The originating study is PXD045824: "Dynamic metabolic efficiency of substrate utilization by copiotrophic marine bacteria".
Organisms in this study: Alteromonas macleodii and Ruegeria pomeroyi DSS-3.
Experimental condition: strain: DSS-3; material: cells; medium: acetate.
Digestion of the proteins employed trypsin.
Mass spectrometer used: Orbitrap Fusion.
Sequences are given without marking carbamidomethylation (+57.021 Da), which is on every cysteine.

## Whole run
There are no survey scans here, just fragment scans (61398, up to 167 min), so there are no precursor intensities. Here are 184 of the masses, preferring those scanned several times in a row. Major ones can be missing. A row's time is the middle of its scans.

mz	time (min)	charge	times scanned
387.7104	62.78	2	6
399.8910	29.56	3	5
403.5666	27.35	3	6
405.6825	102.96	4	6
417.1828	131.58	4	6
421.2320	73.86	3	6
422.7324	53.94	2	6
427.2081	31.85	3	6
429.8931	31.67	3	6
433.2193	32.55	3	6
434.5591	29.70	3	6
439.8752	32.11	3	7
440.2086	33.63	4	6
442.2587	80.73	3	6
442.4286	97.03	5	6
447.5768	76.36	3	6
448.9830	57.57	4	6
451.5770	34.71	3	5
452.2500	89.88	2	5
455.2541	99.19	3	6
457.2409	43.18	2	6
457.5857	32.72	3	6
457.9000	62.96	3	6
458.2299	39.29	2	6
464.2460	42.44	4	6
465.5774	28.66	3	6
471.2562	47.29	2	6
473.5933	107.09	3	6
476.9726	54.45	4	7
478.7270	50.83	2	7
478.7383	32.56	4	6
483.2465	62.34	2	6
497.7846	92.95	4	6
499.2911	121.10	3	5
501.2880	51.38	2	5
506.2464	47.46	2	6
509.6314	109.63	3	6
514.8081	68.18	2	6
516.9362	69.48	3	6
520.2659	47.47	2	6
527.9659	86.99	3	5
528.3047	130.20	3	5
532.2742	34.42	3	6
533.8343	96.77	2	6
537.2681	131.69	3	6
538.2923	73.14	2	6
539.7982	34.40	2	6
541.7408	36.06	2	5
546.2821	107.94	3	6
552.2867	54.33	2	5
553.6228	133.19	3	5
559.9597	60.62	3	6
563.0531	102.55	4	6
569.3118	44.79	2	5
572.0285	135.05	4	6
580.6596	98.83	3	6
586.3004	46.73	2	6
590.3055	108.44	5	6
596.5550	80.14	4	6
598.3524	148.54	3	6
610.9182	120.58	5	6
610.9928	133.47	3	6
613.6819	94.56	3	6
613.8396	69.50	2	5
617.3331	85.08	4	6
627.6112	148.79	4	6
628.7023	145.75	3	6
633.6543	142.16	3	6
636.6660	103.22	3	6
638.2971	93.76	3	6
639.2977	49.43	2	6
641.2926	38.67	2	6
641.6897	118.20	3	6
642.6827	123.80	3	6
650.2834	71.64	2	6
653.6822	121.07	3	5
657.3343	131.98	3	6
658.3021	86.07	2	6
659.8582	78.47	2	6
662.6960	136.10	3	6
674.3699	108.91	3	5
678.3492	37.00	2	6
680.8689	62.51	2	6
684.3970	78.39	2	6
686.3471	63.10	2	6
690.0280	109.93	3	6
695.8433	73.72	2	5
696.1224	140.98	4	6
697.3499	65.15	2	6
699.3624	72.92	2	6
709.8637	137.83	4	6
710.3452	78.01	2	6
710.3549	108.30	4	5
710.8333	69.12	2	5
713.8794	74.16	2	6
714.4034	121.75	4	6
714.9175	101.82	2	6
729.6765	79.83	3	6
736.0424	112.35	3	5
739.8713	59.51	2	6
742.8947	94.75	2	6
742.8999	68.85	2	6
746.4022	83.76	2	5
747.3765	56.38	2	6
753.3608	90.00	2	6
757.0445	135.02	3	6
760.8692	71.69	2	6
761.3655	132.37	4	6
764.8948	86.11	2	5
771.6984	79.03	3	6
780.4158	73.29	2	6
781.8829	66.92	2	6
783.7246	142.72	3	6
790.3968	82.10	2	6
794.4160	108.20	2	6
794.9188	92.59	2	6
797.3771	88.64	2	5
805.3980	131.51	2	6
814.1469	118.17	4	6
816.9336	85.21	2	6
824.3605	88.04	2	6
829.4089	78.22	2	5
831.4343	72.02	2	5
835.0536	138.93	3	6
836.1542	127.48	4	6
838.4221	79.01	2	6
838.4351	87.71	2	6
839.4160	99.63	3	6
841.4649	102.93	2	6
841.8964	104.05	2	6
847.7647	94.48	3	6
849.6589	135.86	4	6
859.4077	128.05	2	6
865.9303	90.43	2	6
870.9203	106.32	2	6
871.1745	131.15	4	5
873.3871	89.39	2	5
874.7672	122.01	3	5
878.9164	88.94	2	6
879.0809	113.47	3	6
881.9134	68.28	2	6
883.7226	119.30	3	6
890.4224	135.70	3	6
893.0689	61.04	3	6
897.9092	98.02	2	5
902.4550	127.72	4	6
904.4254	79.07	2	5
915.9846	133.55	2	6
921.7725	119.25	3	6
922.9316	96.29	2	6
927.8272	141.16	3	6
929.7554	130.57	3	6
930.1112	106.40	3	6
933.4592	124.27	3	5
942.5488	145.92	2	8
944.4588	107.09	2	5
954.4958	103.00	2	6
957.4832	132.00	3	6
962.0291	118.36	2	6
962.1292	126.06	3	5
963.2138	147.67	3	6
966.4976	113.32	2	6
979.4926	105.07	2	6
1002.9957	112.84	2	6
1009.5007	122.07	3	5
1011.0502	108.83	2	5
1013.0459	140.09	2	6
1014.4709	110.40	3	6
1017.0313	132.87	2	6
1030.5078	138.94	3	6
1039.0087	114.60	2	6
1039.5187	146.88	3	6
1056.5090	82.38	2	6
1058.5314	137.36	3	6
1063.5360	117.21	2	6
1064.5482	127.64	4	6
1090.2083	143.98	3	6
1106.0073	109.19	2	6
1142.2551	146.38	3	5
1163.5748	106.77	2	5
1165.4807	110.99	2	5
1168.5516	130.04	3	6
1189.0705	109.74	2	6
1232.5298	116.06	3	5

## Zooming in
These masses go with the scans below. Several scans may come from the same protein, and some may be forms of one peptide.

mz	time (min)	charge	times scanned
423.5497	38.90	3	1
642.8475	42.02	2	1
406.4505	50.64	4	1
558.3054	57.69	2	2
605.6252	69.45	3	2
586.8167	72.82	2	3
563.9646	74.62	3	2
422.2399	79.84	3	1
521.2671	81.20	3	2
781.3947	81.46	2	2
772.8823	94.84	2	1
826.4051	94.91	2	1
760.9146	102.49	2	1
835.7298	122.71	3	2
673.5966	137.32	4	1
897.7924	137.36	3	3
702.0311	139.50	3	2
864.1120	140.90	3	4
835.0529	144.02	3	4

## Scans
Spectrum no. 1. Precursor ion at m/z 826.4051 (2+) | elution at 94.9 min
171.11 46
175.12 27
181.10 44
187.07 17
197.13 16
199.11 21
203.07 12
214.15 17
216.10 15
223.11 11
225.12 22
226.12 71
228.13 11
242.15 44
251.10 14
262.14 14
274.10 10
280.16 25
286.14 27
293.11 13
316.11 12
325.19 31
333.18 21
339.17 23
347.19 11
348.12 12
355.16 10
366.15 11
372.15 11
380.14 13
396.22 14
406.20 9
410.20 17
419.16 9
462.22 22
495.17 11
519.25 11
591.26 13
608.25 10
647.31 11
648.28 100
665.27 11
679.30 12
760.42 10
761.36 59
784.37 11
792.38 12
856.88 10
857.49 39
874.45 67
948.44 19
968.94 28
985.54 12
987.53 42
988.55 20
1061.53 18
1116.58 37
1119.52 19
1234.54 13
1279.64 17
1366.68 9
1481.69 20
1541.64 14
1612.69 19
ID: VADSYEILIGEEADK (99%)
Source protein: ATP-dependent protease ATPase subunit HslU (hslU, Q5LLP0)
Peaks accounted for: 648.28 (y6) | 874.45 (y8) | 761.36 (y7) | 171.11 (b2) | 987.53 (y9) | 1116.58 (y10) | 286.14 (b3) | 462.22 (y4) | 333.18 (y3) | 1481.69 (y13) | 1279.64 (y11) | 262.14 (y2) | 380.14 (internal SYE) | 591.26 (y5) | 316.11 (internal GEE) | 495.17 (internal DSYE) | 665.27 (b6) | 274.10 (internal ADS) | 355.16 (b4-H2O) | 406.20 (internal YEI) | 1366.68 (y12)

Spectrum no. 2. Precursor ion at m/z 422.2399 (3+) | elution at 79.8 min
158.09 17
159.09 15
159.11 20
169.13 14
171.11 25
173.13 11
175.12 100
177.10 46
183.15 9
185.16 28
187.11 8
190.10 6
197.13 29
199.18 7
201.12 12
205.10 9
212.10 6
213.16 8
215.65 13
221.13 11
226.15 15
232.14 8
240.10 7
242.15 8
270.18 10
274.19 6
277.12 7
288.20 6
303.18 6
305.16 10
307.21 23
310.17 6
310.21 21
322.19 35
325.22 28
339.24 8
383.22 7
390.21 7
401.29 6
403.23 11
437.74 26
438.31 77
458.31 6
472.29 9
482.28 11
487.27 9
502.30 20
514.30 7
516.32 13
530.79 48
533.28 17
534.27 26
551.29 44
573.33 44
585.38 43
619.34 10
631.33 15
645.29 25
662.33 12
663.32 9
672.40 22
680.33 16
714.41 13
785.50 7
ID: KPVLFEQTFR (99%)
Source protein: H-type lectin domain-containing protein (SPO3160, Q5LNP3)
Peaks accounted for: 175.12 (y1) | 438.31 (b4) | 551.29 (y4) | 585.38 (b5) | 322.19 (y2) | 197.13 (internal PV) | 185.16 (internal VL-CO) | 325.22 (b3) | 534.27 (y4-NH3) | 307.21 (b3-H2O) | 310.21 (internal PVL) | 158.09 (y1-NH3) | 533.28 (y4-H2O) | 680.33 (y5) | 226.15 (b2) | 169.13 (internal PV-CO) | 714.41 (b6) | 662.33 (y5-H2O) | 305.16 (y2-NH3) | 213.16 (internal VL) | 277.12 (internal FE)
Another precursor seems to contribute: GLVAVLDR/2 at m/z 421.76, with 171.11 (b2) | 270.18 (b3) | 403.23 (y3) | 502.30 (y4) | 573.33 (y5) | 672.40 (y6)

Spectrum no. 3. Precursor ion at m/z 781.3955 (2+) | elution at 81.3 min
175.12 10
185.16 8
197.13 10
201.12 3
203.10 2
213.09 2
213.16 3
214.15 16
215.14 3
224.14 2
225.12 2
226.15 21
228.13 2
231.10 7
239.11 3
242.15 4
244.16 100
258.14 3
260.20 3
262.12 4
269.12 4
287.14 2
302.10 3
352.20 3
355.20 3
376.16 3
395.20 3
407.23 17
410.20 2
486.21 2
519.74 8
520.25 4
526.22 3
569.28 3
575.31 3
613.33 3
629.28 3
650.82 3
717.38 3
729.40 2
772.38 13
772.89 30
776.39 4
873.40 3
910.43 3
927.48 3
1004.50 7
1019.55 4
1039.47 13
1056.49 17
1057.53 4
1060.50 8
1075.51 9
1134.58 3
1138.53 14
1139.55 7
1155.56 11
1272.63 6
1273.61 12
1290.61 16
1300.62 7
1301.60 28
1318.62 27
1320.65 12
ID: QLADDLRDEVYPK (99%)
Source protein: ATP-dependent protease ATPase subunit HslU (hslU, Q5LLP0)
Peaks accounted for: 244.16 (y2) | 772.89 (parent-NH3++) | 1301.60 (b11-NH3) | 1318.62 (b11) | 226.15 (y2-H2O) | 407.23 (y3) | 1056.49 (b9) | 214.15 (a2) | 1138.53 (b10-NH3) | 1039.47 (b9-NH3) | 772.38 (parent-H2O++) | 1320.65 (y11) | 1155.56 (b10) | 519.74 (b9-H2O++) | 1300.62 (b11-H2O) | 1019.55 (y8) | 242.15 (b2) | 1134.58 (y9) | 650.82 (b11-H2O++) | 910.43 (b8-NH3) | 526.22 (b5-NH3) | 302.10 (internal ADD) | 569.28 (b10-H2O++) | 225.12 (b2-NH3) | 410.20 (b4-H2O) | 224.14 (b2-H2O)

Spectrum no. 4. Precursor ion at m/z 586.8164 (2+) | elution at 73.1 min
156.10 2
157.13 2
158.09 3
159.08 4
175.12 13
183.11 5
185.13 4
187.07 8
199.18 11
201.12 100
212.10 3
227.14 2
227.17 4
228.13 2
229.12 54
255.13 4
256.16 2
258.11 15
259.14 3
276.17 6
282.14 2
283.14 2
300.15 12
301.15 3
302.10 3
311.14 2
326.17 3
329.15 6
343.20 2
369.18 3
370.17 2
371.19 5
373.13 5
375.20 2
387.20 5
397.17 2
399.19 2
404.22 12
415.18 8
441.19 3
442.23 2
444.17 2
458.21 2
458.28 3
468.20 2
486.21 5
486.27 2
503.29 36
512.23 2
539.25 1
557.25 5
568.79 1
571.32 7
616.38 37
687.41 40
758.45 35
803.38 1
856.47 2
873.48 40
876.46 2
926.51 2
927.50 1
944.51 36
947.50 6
ID: DLADAAIVQTR (99%)
Source protein: ATP-dependent protease ATPase subunit HslU (hslU, Q5LLP0)
Peaks accounted for: 201.12 (a2) | 229.12 (b2) | 873.48 (y8) | 687.41 (y6) | 616.38 (y5) | 944.51 (y9) | 503.29 (y4) | 758.45 (y7) | 258.11 (internal ADA) | 175.12 (y1) | 300.15 (b3) | 404.22 (y3) | 415.18 (b4) | 187.07 (internal AD) | 276.17 (y2) | 329.15 (internal ADAA) | 557.25 (b6) | 371.19 (internal LADA) | 387.20 (y3-NH3) | 185.13 (internal LA) | 159.08 (internal AD-CO) | 259.14 (y2-NH3) | 158.09 (y1-NH3) | 256.16 (internal AAI) | 157.13 (internal LA-CO) | 228.13 (internal VQ) | 282.14 (b3-H2O) | 486.27 (y4-NH3) | 397.17 (b4-H2O) | 539.25 (b6-H2O)

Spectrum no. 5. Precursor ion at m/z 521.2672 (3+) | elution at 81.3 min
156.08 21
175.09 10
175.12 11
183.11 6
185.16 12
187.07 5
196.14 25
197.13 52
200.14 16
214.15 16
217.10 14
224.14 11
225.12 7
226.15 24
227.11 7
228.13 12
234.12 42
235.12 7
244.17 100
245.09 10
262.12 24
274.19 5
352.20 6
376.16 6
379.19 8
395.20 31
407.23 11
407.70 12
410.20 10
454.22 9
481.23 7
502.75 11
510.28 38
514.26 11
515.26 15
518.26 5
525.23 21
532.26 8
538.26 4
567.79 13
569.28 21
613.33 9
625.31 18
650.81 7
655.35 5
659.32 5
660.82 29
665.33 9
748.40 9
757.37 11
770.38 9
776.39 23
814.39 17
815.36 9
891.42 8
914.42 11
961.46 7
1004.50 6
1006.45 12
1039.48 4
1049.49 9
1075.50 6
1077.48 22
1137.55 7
ID: QLADDLRDEVYPK (99%)
Source protein: ATP-dependent protease ATPase subunit HslU (hslU, Q5LLP0)
Peaks accounted for: 244.17 (y2) | 510.28 (y8++) | 660.82 (y11++) | 226.15 (y2-H2O) | 569.28 (b10-H2O++) | 525.23 (b5-H2O) | 625.31 (y10++) | 214.15 (a2) | 515.26 (parent-H2O+++) | 567.79 (y9++) | 514.26 (internal LRDE) | 224.14 (b2-H2O) | 407.23 (y3) | 410.20 (b4-H2O) | 650.81 (b11-H2O++) | 225.12 (b2-NH3) | 1137.55 (b10-H2O) | 1039.48 (b9-NH3)

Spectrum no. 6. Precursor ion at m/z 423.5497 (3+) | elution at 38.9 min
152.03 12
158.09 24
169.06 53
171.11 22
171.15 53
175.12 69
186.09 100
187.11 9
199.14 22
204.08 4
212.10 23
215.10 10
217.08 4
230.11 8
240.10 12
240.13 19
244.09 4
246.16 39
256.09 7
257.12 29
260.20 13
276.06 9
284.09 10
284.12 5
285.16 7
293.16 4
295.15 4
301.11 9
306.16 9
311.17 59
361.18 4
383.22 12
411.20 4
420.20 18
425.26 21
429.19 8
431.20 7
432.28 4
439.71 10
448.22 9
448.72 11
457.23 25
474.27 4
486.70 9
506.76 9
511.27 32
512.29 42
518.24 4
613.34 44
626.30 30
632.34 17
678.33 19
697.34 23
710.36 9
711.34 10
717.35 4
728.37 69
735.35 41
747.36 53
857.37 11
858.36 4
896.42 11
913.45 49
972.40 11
ID: ANAVGQDTSLHR (99%)
Source protein: Copper-translocating P-type ATPase (SPO3520, Q5LMP3)
Peaks accounted for: 186.09 (b2) | 175.12 (y1) | 728.37 (y6) | 169.06 (b2-NH3) | 913.45 (y8) | 613.34 (y5) | 512.29 (y4) | 257.12 (b3) | 457.23 (y8++) | 158.09 (a2) | 171.11 (internal AV) | 425.26 (y3) | 420.20 (y7-NH3++) | 240.10 (b3-NH3) | 448.72 (y8-NH3++) | 896.42 (y8-NH3) | 711.34 (y6-NH3) | 710.36 (y6-H2O) | 506.76 (y9++) | 448.22 (y8-H2O++) | 301.11 (internal GQD) | 285.16 (internal NAV) | 295.15 (y2-NH3) | 217.08 (internal DT) | 244.09 (internal QD)

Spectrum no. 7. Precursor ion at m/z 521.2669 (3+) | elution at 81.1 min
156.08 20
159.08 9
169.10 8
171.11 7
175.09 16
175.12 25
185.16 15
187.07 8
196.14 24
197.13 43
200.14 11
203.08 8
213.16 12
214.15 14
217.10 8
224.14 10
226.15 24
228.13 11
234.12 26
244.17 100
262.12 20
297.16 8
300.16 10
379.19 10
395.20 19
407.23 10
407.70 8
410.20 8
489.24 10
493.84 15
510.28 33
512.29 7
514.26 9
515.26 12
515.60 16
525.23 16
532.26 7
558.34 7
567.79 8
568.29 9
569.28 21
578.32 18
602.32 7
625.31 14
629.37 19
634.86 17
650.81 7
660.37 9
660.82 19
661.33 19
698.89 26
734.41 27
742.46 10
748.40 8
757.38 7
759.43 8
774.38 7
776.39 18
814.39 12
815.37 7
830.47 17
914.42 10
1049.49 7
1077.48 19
Same precursor as scan 5 and at about the same time. The peaks in common include that scan's y2, y3, y8++, y9++, y10++ and y11++.
ID: QLADDLRDEVYPK (99%)
Source protein: ATP-dependent protease ATPase subunit HslU (hslU, Q5LLP0)
Peaks accounted for: 244.17 (y2) | 510.28 (y8++) | 226.15 (y2-H2O) | 569.28 (b10-H2O++) | 661.33 (y11++ isotope) | 660.82 (y11++) | 525.23 (b5-H2O) | 515.60 (parent-NH3+++) | 214.15 (a2) | 625.31 (y10++) | 300.16 (internal LAD) | 407.23 (y3) | 224.14 (b2-H2O) | 568.29 (y9++ isotope) | 514.26 (internal LRDE) | 410.20 (b4-H2O) | 567.79 (y9++) | 650.81 (b11-H2O++)

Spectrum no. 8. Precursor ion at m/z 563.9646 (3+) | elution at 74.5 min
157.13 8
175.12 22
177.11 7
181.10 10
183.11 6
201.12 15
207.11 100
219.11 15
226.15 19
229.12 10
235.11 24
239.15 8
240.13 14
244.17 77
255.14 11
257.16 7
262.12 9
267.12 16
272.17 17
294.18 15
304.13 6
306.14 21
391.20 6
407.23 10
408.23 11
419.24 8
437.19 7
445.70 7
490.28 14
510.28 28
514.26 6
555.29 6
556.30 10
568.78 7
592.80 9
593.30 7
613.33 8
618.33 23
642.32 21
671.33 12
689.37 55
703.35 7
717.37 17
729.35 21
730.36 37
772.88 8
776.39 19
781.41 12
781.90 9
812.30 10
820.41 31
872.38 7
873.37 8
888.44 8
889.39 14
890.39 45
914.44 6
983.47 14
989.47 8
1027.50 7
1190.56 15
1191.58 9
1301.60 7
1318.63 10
Compared with scan 5, the neutral mass is about 128.09 Da heavier. The peaks in common include that scan's y2, y3 and y8++.
ID: KQLADDLRDEVYPK (90%)
Source protein: ATP-dependent protease ATPase subunit HslU (hslU, Q5LLP0)
Peaks accounted for: 244.17 (y2) | 510.28 (y8++) | 642.32 (b11++) | 226.15 (y2-H2O) | 717.37 (y12++) | 240.13 (b2-NH3) | 671.33 (b6) | 407.23 (y3) | 592.80 (b10++) | 239.15 (b2-H2O) | 772.88 (y13-NH3++) | 177.11 (b3-NH3++) | 257.16 (b2) | 514.26 (internal LRDE)

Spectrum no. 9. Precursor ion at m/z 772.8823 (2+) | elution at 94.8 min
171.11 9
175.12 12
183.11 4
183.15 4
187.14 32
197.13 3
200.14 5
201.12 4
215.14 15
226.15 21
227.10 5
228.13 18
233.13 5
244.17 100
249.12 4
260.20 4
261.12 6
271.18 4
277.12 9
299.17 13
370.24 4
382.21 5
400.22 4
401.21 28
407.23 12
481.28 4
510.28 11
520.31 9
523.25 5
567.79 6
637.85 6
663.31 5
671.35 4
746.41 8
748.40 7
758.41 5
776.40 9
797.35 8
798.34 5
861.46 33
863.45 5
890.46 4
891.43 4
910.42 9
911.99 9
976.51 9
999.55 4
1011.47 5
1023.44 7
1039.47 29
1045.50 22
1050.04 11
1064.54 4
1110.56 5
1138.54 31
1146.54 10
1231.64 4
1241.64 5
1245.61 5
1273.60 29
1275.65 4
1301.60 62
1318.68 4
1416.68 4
Against scan 3, this peptide measures about 17.03 Da lighter. The peaks in common include that scan's y2 and y3. Moved by the same mass: that scan's b9 to 1039.47, b10 to 1138.54, b11 to 1301.60.
ID: [-17.0265]-QLADDLRDEVYPK (98%)
Source protein: ATP-dependent protease ATPase subunit HslU (hslU, Q5LLP0)
Peaks accounted for: 244.17 (y2) | 1301.60 (b11) | 1138.54 (b10) | 1273.60 (a11) | 1039.47 (b9) | 226.15 (y2-H2O) | 407.23 (y3) | 510.28 (y8++) | 910.42 (b8) | 567.79 (y9++) | 1011.47 (a9) | 197.13 (a2)
Another precursor seems to contribute: AGVAVTPGLDFDPER/2 at m/z 772.39, with 175.12 (y1) | 228.13 (b3) | 299.17 (b4) | 401.21 (y3) | 663.31 (y5) | 1045.50 (y9) | 1146.54 (y10) | 1245.61 (y11)

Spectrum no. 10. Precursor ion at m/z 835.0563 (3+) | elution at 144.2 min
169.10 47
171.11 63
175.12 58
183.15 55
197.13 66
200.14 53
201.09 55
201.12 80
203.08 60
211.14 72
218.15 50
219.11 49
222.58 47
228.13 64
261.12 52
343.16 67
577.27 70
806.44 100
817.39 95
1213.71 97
ID: unidentified

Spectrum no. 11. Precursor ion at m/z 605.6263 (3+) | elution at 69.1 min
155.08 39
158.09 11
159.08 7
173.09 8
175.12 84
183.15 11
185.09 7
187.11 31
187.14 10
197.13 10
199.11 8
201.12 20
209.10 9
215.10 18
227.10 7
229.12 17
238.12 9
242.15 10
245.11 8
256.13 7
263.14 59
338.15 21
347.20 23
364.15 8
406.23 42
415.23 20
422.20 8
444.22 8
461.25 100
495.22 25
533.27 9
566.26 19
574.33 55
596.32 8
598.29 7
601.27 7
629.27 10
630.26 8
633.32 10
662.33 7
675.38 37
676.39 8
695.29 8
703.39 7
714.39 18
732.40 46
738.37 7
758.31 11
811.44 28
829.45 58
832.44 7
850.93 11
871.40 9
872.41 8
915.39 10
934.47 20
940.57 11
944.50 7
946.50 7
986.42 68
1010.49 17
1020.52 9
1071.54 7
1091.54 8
ID: AGYEAHELDPGTLNATR (99%)
Source protein: Copper-translocating P-type ATPase (SPO3520, Q5LMP3)
Peaks accounted for: 461.25 (y4) | 175.12 (y1) | 986.42 (b9) | 829.45 (y8) | 574.33 (y5) | 732.40 (y7) | 406.23 (y8-H2O++) | 155.08 (internal PG) | 675.38 (y6) | 811.44 (y8-H2O) | 495.22 (internal HELD) | 347.20 (y3) | 338.15 (internal EAH) | 415.23 (y8++) | 201.12 (internal LD-CO) | 714.39 (y7-H2O) | 229.12 (internal LD) | 158.09 (y1-NH3) | 758.31 (b7) | 629.27 (b6) | 209.10 (internal AH) | 238.12 (internal PGT-H2O) | 871.40 (b8) | 872.41 (y16++) | 173.09 (internal AT) | 444.22 (y4-NH3) | 364.15 (internal YEA) | 159.08 (internal GT) | 256.13 (internal PGT) | 601.27 (a6) | 662.33 (y12++)

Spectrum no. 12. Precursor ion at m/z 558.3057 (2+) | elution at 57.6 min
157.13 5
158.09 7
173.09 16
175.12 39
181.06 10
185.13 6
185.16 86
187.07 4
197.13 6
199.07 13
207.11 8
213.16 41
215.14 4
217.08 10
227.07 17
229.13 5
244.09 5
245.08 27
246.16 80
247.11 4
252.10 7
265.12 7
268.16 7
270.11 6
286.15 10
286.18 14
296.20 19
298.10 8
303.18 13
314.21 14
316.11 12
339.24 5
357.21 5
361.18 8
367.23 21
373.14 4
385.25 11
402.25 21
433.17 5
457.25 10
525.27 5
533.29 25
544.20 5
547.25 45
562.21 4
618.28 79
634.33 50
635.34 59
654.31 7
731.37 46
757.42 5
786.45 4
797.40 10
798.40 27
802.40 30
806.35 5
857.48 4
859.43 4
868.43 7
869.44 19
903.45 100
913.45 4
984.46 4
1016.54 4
ID: VITAIAGEDAR (99%)
Source protein: ATP-dependent protease ATPase subunit HslU (hslU, Q5LLP0)
Peaks accounted for: 903.45 (y9) | 185.16 (a2) | 246.16 (y2) | 618.28 (y6) | 731.37 (y7) | 547.25 (y5) | 213.16 (b2) | 175.12 (y1) | 802.40 (y8) | 367.23 (b4-H2O) | 296.20 (b3-H2O) | 173.09 (internal TA) | 286.18 (internal ITA) | 314.21 (b3) | 385.25 (b4) | 361.18 (y3) | 158.09 (y1-NH3) | 268.16 (internal ITA-H2O) | 265.12 (y5-H2O++) | 185.13 (internal AI) | 197.13 (internal IT-H2O) | 357.21 (internal TAIA) | 157.13 (internal AI-CO) | 229.13 (y2-NH3) | 215.14 (internal IT) | 187.07 (internal GE) | 1016.54 (y10) | 373.14 (internal AGED)
Another precursor seems to contribute: EDAYTMVQR/2 at m/z 556.75, with 245.08 (b2) | 303.18 (y2) | 316.11 (b3) | 402.25 (y3) | 533.29 (y4) | 634.33 (y5) | 797.40 (y6) | 868.43 (y7)

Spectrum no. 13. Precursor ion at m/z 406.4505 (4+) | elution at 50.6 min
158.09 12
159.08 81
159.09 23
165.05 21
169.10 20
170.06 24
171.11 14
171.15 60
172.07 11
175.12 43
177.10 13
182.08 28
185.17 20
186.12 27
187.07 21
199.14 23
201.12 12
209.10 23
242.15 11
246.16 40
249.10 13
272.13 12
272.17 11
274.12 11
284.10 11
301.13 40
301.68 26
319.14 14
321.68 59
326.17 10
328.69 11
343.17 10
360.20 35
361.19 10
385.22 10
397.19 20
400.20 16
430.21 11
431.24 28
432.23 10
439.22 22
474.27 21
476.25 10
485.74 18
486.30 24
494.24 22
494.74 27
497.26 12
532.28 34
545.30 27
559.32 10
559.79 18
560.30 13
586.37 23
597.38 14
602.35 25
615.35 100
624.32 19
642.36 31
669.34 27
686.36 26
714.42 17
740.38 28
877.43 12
ID: DANGFIQHAHTAGGAR (99%)
Source protein: Ser/Thr protein phosphatase family protein (SPO1176, Q5LU82)
Peaks accounted for: 159.08 (a2) | 175.12 (y1) | 246.16 (y2) | 360.20 (y4) | 532.28 (y6) | 431.24 (y5) | 740.38 (y8) | 669.34 (y7) | 494.74 (y10-NH3++) | 494.24 (y10-H2O++) | 439.22 (y9++) | 187.07 (b2) | 624.32 (y12-H2O++) | 559.79 (y11++) | 319.14 (internal NGF) | 158.09 (y1-NH3) | 877.43 (y9) | 430.21 (y9-H2O++) | 326.17 (y7-H2O++)

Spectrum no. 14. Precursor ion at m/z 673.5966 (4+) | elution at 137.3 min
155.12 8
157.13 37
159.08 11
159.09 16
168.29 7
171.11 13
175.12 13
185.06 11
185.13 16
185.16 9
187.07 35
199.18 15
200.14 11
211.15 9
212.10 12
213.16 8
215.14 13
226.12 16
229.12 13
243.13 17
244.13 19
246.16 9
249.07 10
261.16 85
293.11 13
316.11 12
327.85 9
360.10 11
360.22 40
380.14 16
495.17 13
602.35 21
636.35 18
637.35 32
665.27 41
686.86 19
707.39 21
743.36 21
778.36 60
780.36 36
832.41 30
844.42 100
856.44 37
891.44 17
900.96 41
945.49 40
ID: VADSYEILIGEEADKLLDDELVNK (90%)
Source protein: ATP-dependent protease ATPase subunit HslU (hslU, Q5LLP0)
Peaks accounted for: 844.42 (y15++) | 261.16 (y2) | 778.36 (b7) | 665.27 (b6) | 900.96 (y16++) | 360.22 (y3) | 945.49 (y8) | 187.07 (internal AD) | 832.41 (y7) | 602.35 (y5) | 244.13 (y2-NH3) | 686.86 (y12++) | 891.44 (b8) | 243.13 (internal EI) | 380.14 (internal SYE) | 495.17 (internal DSYE) | 171.11 (b2) | 229.12 (internal LD) | 215.14 (internal EI-CO) | 316.11 (internal GEE) | 159.08 (internal AD-CO) | 360.10 (internal DDE) | 185.16 (internal LV-CO) | 213.16 (internal LV)

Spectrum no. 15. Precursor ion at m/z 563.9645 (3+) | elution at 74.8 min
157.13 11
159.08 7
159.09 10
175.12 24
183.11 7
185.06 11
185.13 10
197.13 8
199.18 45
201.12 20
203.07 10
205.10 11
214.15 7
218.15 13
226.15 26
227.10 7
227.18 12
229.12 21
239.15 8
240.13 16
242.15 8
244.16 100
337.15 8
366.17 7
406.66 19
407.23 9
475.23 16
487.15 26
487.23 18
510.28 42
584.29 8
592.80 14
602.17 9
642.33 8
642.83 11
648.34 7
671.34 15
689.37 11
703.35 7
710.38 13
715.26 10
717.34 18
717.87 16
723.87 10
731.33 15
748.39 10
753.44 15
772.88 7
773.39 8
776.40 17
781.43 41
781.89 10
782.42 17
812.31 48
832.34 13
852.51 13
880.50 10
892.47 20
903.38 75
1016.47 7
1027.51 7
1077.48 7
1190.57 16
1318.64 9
The same precursor as scan 8 and at about the same time. The peaks in common include that scan's b6, b10++, b11++, y2, y3 and y8++.
ID: KQLADDLRDEVYPK (90%)
Source protein: ATP-dependent protease ATPase subunit HslU (hslU, Q5LLP0)
Peaks accounted for: 244.16 (y2) | 510.28 (y8++) | 226.15 (y2-H2O) | 240.13 (b2-NH3) | 671.34 (b6) | 592.80 (b10++) | 642.83 (b11++ isotope) | 723.87 (b12++) | 407.23 (y3) | 239.15 (b2-H2O) | 584.29 (b10-NH3++) | 642.33 (b11++) | 772.88 (y13-NH3++)

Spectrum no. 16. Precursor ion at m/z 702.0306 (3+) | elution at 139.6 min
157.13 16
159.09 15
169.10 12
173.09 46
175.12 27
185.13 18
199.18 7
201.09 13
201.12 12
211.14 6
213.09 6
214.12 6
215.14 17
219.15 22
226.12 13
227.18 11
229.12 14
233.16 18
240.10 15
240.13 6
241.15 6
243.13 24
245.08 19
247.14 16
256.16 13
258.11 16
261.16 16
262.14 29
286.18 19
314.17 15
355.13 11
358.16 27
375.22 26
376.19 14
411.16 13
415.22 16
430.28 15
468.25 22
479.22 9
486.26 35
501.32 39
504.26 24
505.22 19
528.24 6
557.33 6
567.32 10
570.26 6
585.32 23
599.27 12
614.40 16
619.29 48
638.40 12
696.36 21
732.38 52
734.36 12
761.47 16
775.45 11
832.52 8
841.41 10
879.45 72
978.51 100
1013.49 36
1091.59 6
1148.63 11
ID: TALEAVEQNGIVFLDEIDK (99%)
Source protein: ATP-dependent protease ATPase subunit HslU (hslU, Q5LLP0)
Peaks accounted for: 978.51 (y8) | 879.45 (y7) | 732.38 (y6) | 619.29 (y5) | 173.09 (b2) | 1013.49 (b10) | 486.26 (b5) | 262.14 (y2) | 358.16 (internal LDE) | 375.22 (y3) | 504.26 (y4) | 243.13 (internal LE) | 585.32 (b6) | 219.15 (internal VF-CO) | 468.25 (b5-H2O) | 696.36 (parent-NH3+++) | 286.18 (b3) | 245.08 (internal DE) | 233.16 (internal FL-CO) | 185.13 (internal AL) | 215.14 (internal LE-CO) | 415.22 (b4) | 261.16 (internal FL) | 258.11 (internal EQ) | 157.13 (internal AL-CO) | 247.14 (internal VF) | 240.10 (internal EQ-H2O) | 314.17 (internal ALE) | 229.12 (internal VE) | 376.19 (internal FLD) | 201.09 (internal EA) | 201.12 (internal VE-CO) | 567.32 (b6-H2O) | 557.33 (a6) | 1091.59 (y9)

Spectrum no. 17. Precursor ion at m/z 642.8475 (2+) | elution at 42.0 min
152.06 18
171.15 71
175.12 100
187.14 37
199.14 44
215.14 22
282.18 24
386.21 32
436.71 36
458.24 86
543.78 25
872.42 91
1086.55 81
ID: VVTINDGKPGER (90%)
Source protein: Formate dehydrogenase, iron-sulfur subunit, putative (SPO1795, Q5LSH3)
Peaks accounted for: 175.12 (y1) | 872.42 (y8) | 458.24 (y4) | 1086.55 (y10) | 171.15 (a2) | 199.14 (b2) | 187.14 (internal TI-CO) | 436.71 (y8++) | 543.78 (y10++) | 282.18 (b3-H2O) | 215.14 (internal TI)

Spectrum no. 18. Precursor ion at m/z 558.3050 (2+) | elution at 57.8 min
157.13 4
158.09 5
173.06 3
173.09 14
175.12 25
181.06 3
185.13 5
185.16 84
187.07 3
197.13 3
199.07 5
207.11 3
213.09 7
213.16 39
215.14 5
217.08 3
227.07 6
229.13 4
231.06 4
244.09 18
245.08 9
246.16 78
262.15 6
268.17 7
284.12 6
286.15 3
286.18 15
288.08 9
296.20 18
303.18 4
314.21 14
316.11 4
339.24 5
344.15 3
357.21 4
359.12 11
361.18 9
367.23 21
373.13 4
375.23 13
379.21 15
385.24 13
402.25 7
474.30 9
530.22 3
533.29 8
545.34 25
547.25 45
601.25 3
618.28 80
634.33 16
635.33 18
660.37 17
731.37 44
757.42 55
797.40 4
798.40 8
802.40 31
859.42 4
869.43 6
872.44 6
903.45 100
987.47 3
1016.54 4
The same precursor as scan 12 and at about the same time. Shared peaks include scan 12's y2, y3, y5, y6, y7, y8, y9 and y10.
ID: VITAIAGEDAR (99%)
Source protein: ATP-dependent protease ATPase subunit HslU (hslU, Q5LLP0)
Peaks accounted for: 903.45 (y9) | 185.16 (a2) | 618.28 (y6) | 246.16 (y2) | 547.25 (y5) | 731.37 (y7) | 213.16 (b2) | 802.40 (y8) | 175.12 (y1) | 367.23 (b4-H2O) | 296.20 (b3-H2O) | 286.18 (internal ITA) | 173.09 (internal TA) | 314.21 (b3) | 385.24 (b4) | 361.18 (y3) | 245.08 (internal ED) | 268.17 (internal ITA-H2O) | 227.07 (internal ED-H2O) | 215.14 (internal IT) | 185.13 (internal AI) | 158.09 (y1-NH3) | 357.21 (internal TAIA) | 316.11 (internal EDA) | 373.13 (internal AGED) | 157.13 (internal AI-CO) | 229.13 (y2-NH3) | 1016.54 (y10) | 197.13 (internal IT-H2O) | 601.25 (y6-NH3) | 217.08 (internal ED-CO) | 187.07 (internal GE) | 344.15 (y3-NH3) | 530.22 (y5-NH3)
Another precursor seems to contribute: AGDDPDAVLSR/2 at m/z 558.27, with 244.09 (b3) | 262.15 (y2) | 359.12 (b4) | 375.23 (y3) | 474.30 (y4) | 545.34 (y5) | 660.37 (y6) | 757.42 (y7) | 872.44 (y8) | 987.47 (y9)

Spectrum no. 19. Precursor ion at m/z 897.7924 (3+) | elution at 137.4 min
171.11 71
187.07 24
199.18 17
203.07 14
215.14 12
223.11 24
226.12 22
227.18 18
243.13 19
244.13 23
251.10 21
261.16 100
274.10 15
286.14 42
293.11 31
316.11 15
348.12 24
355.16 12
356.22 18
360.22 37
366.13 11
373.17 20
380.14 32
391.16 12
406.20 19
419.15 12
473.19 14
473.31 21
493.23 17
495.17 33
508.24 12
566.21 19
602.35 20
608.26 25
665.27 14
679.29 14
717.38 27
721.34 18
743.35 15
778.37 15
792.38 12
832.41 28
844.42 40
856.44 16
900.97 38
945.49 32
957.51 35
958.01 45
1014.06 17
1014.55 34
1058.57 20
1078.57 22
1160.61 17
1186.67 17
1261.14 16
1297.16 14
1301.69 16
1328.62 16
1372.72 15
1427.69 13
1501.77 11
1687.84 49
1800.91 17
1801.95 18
Same neutral mass as scan 14, at another charge and at about the same time. Shared peaks include that scan's b7, y2, y3, y5, y7, y8, y15++ and y16++.
ID: VADSYEILIGEEADKLLDDELVNK (99%)
Source protein: ATP-dependent protease ATPase subunit HslU (hslU, Q5LLP0)
Peaks accounted for: 261.16 (y2) | 171.11 (b2) | 1687.84 (y15) | 958.01 (y17++ isotope) | 286.14 (b3) | 844.42 (y15++) | 900.97 (y16++) | 360.22 (y3) | 957.51 (y17++) | 495.17 (internal DSYE) | 380.14 (internal SYE) | 945.49 (y8) | 293.11 (internal YE) | 832.41 (y7) | 717.38 (y6) | 187.07 (internal AD) | 348.12 (internal DSY-H2O) | 223.11 (internal SY-CO) | 244.13 (y2-NH3) | 1078.57 (y19++) | 473.31 (y4) | 251.10 (internal SY) | 602.35 (y5) | 1058.57 (y9) | 373.17 (b4) | 406.20 (internal YEI) | 227.18 (internal IL) | 356.22 (internal EIL) | 1186.67 (y10) | 199.18 (internal IL-CO) | 1800.91 (y16) | 493.23 (internal SYEI) | 1014.06 (y18++) | 1261.14 (y22++) | 1301.69 (y11) | 274.10 (internal ADS) | 316.11 (internal GEE) | 1372.72 (y12) | 778.37 (b7) | 665.27 (b6) | 203.07 (internal DS) | 355.16 (b4-H2O) | 1501.77 (y13) | 366.13 (internal DSY)

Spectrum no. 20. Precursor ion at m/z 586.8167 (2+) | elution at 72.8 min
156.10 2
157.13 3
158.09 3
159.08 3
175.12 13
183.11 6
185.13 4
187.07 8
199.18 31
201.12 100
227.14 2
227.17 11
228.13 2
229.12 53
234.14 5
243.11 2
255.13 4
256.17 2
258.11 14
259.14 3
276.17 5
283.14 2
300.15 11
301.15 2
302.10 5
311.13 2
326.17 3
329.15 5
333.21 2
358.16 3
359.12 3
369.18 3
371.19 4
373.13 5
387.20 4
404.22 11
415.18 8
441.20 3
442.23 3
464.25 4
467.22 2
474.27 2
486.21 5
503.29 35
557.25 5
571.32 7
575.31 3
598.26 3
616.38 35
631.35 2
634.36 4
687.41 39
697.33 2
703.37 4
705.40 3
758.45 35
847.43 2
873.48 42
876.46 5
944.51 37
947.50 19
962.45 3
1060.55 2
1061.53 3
The same precursor as scan 4 and at about the same time. Shared peaks include scan 4's y2, y3, y4, y5, y6, y7, y8 and y9.
ID: DLADAAIVQTR (99%)
Source protein: ATP-dependent protease ATPase subunit HslU (hslU, Q5LLP0)
Peaks accounted for: 201.12 (a2) | 229.12 (b2) | 873.48 (y8) | 687.41 (y6) | 944.51 (y9) | 758.45 (y7) | 503.29 (y4) | 616.38 (y5) | 258.11 (internal ADA) | 175.12 (y1) | 300.15 (b3) | 404.22 (y3) | 187.07 (internal AD) | 415.18 (b4) | 329.15 (internal ADAA) | 276.17 (y2) | 557.25 (b6) | 185.13 (internal LA) | 464.25 (y9-NH3++) | 371.19 (internal LADA) | 387.20 (y3-NH3) | 259.14 (y2-NH3) | 159.08 (internal AD-CO) | 157.13 (internal LA-CO) | 158.09 (y1-NH3) | 256.17 (internal AAI) | 228.13 (internal VQ)

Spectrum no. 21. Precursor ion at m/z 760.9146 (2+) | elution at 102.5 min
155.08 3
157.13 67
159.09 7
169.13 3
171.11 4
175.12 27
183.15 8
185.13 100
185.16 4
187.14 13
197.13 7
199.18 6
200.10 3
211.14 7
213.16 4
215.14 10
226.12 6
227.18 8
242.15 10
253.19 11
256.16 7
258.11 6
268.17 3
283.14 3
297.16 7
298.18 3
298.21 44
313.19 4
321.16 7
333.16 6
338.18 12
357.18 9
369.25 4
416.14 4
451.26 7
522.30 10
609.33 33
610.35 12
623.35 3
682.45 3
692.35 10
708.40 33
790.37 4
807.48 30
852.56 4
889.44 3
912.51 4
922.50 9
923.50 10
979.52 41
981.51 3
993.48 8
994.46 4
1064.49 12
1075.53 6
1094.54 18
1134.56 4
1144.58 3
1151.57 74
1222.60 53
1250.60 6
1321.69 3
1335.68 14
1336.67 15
ID: ALLAGDGDVVSAIYR picked at isotope +1 (99%)
Source protein: Formate dehydrogenase, iron-sulfur subunit, putative (SPO1795, Q5LSH3)
Peaks accounted for: 185.13 (b2) | 1151.57 (y11) | 157.13 (a2) | 1222.60 (y12) | 298.21 (b3) | 979.52 (y9) | 609.33 (y5) | 708.40 (y6) | 807.48 (y7) | 175.12 (y1) | 1094.54 (y10) | 1336.67 (y13 isotope) | 1335.68 (y13) | 338.18 (y2) | 923.50 (y8 isotope) | 242.15 (internal LAG) | 522.30 (y4) | 922.50 (y8) | 357.18 (internal LAGD) | 227.18 (internal LL) | 451.26 (y3) | 321.16 (y2-NH3) | 199.18 (internal LL-CO) | 369.25 (b4)

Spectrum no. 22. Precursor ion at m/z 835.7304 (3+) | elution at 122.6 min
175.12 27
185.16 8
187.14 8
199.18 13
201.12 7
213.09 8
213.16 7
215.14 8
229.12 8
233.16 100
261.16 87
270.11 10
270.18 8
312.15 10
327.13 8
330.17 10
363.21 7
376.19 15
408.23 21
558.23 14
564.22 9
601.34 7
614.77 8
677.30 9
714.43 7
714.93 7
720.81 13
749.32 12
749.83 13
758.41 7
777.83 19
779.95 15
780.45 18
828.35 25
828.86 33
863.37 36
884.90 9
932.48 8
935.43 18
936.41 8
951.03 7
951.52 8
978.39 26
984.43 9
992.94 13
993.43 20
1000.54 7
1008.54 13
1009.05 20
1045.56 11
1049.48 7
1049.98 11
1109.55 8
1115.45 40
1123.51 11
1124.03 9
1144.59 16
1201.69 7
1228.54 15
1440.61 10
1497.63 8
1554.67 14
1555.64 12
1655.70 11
ID: FLFLDTLTGGPDIHDGELCNDR (99%)
Source protein: Ser/Thr protein phosphatase family protein (SPO1176, Q5LU82)
Peaks accounted for: 233.16 (a2) | 261.16 (b2) | 1115.45 (y9) | 863.37 (y7) | 828.86 (y15++ isotope) | 175.12 (y1) | 978.39 (y8) | 828.35 (y15++) | 408.23 (b3) | 777.83 (y14++) | 935.43 (y17++) | 1144.59 (b11-H2O) | 1228.54 (y10) | 376.19 (internal FLD) | 558.23 (y9++) | 1554.67 (y14) | 992.94 (y18++) | 720.81 (y12++) | 749.83 (y13++ isotope) | 1008.54 (b9) | 749.32 (y13++) | 1049.98 (y19++ isotope) | 1655.70 (y15) | 1440.61 (y12) | 270.11 (internal GPD) | 312.15 (internal LDT-H2O) | 330.17 (internal LDT) | 984.43 (y18-NH3++) | 677.30 (y5) | 564.22 (y4) | 884.90 (y16++) | 187.14 (internal TL-CO) | 215.14 (internal TL) | 327.13 (internal GGPD) | 1497.63 (y13) | 614.77 (y10++) | 229.12 (internal LD) | 213.09 (internal PD) | 951.52 (b8) | 1049.48 (y19++) | 201.12 (internal LD-CO)

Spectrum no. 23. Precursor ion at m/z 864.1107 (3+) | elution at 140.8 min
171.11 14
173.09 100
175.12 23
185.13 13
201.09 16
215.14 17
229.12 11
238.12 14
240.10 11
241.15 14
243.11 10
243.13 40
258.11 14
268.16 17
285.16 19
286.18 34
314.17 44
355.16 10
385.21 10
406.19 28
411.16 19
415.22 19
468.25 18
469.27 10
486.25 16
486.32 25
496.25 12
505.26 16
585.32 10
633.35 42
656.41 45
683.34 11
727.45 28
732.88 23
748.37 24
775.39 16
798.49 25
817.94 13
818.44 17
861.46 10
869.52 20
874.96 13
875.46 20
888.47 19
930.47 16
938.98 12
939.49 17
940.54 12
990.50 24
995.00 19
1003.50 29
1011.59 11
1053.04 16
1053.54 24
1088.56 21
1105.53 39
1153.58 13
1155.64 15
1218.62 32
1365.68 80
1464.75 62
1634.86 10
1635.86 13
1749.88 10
Against scan 16, the neutral mass is about 486.24 Da heavier. Shared peaks include scan 16's b2, b3, b4, b5 and b6. Shifted by that mass: scan 16's y2 to 748.37 (y6 here), y3 to 861.46 (y7 here), y4 to 990.50 (y8 here), y5 to 1105.53 (y9 here), y6 to 1218.62 (y10 here).
ID: TALEAVEQNGIVFLDEIDKVCAR (99%)
Source protein: ATP-dependent protease ATPase subunit HslU (hslU, Q5LLP0)
Peaks accounted for: 173.09 (b2) | 1365.68 (y11) | 1464.75 (y12) | 314.17 (internal ALE) | 633.35 (y5) | 243.13 (internal LE) | 1105.53 (y9) | 286.18 (b3) | 1218.62 (y10) | 1003.50 (y17++) | 406.19 (y3) | 990.50 (y8) | 748.37 (y6) | 1053.54 (y18++ isotope) | 175.12 (y1) | 732.88 (y12++) | 1088.56 (y19++) | 875.46 (y15++ isotope) | 415.22 (b4) | 285.16 (internal NGI) | 995.00 (y17-NH3++) | 468.25 (b5-H2O) | 215.14 (internal LE-CO) | 939.49 (y16++ isotope) | 268.16 (b3-H2O) | 818.44 (y14++ isotope) | 486.25 (b5) | 505.26 (y4) | 930.47 (y16-NH3++) | 1053.04 (y18++) | 201.09 (internal EA) | 171.11 (internal AV) | 258.11 (internal EQ) | 817.94 (y14++) | 185.13 (internal AL) | 1635.86 (y14 isotope) | 874.96 (y15++) | 938.98 (y16++) | 683.34 (y11++) | 229.12 (internal VE) | 240.10 (internal EQ-H2O) | 1634.86 (y14) | 861.46 (y7) | 585.32 (b6) | 243.11 (internal QN)
Another precursor seems to contribute: AAGIGYEIIPGIPSAVAAAAAAGIPLTR/3 at m/z 864.49, with 656.41 (y6) | 727.45 (y7) | 775.39 (b8) | 798.49 (y8) | 869.52 (y9) | 1011.59 (y11) | 1155.64 (b12)

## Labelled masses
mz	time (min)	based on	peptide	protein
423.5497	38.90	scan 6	ANAVGQDTSLHR	Copper-translocating P-type ATPase (Q5LMP3)
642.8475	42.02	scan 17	VVTINDGKPGER	Formate dehydrogenase, iron-sulfur subunit, putative (Q5LSH3)
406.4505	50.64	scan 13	DANGFIQHAHTAGGAR	Ser/Thr protein phosphatase family protein (Q5LU82)
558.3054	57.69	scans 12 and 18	VITAIAGEDAR	hslU
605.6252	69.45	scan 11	AGYEAHELDPGTLNATR	Copper-translocating P-type ATPase (Q5LMP3)
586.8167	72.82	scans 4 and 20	DLADAAIVQTR	hslU
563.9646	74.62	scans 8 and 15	KQLADDLRDEVYPK	hslU
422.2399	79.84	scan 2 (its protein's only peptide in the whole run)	KPVLFEQTFR	H-type lectin domain-containing protein (Q5LNP3) (rests on one peptide)
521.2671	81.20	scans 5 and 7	QLADDLRDEVYPK	hslU
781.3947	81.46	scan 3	QLADDLRDEVYPK	hslU
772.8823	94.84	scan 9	[-17.0265]-QLADDLRDEVYPK	hslU
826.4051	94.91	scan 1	VADSYEILIGEEADK	hslU
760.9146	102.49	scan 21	ALLAGDGDVVSAIYR picked at isotope +1	Formate dehydrogenase, iron-sulfur subunit, putative (Q5LSH3)
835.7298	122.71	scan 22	FLFLDTLTGGPDIHDGELCNDR	Ser/Thr protein phosphatase family protein (Q5LU82)
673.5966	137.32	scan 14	VADSYEILIGEEADKLLDDELVNK	hslU
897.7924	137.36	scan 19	VADSYEILIGEEADKLLDDELVNK	hslU
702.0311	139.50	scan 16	TALEAVEQNGIVFLDEIDK	hslU
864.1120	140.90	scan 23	TALEAVEQNGIVFLDEIDKVCAR	hslU
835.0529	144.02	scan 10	unknown	-

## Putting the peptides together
- Scans 1, 3, 4, 5, 7, 8, 9, 12, 14, 15, 16, 18, 19, 20 and 23: 8 peptides of ATP-dependent protease ATPase subunit HslU (hslU, Q5LLP0). These scans cover residues 38-51, 102-112, 131-141 and 210-256 of its 435 residues.
- Scans 6 and 11: 2 peptides of Copper-translocating P-type ATPase (SPO3520, Q5LMP3). These scans cover residues 90-106 and 326-337 of its 725 residues.
- Scans 13 and 22: 2 peptides of Ser/Thr protein phosphatase family protein (SPO1176, Q5LU82). These scans cover residues 96-133 of its 258 residues.
- Scans 17 and 21: 2 peptides of Formate dehydrogenase, iron-sulfur subunit, putative (SPO1795, Q5LSH3). These scans cover residues 38-49 and 159-173 of its 197 residues.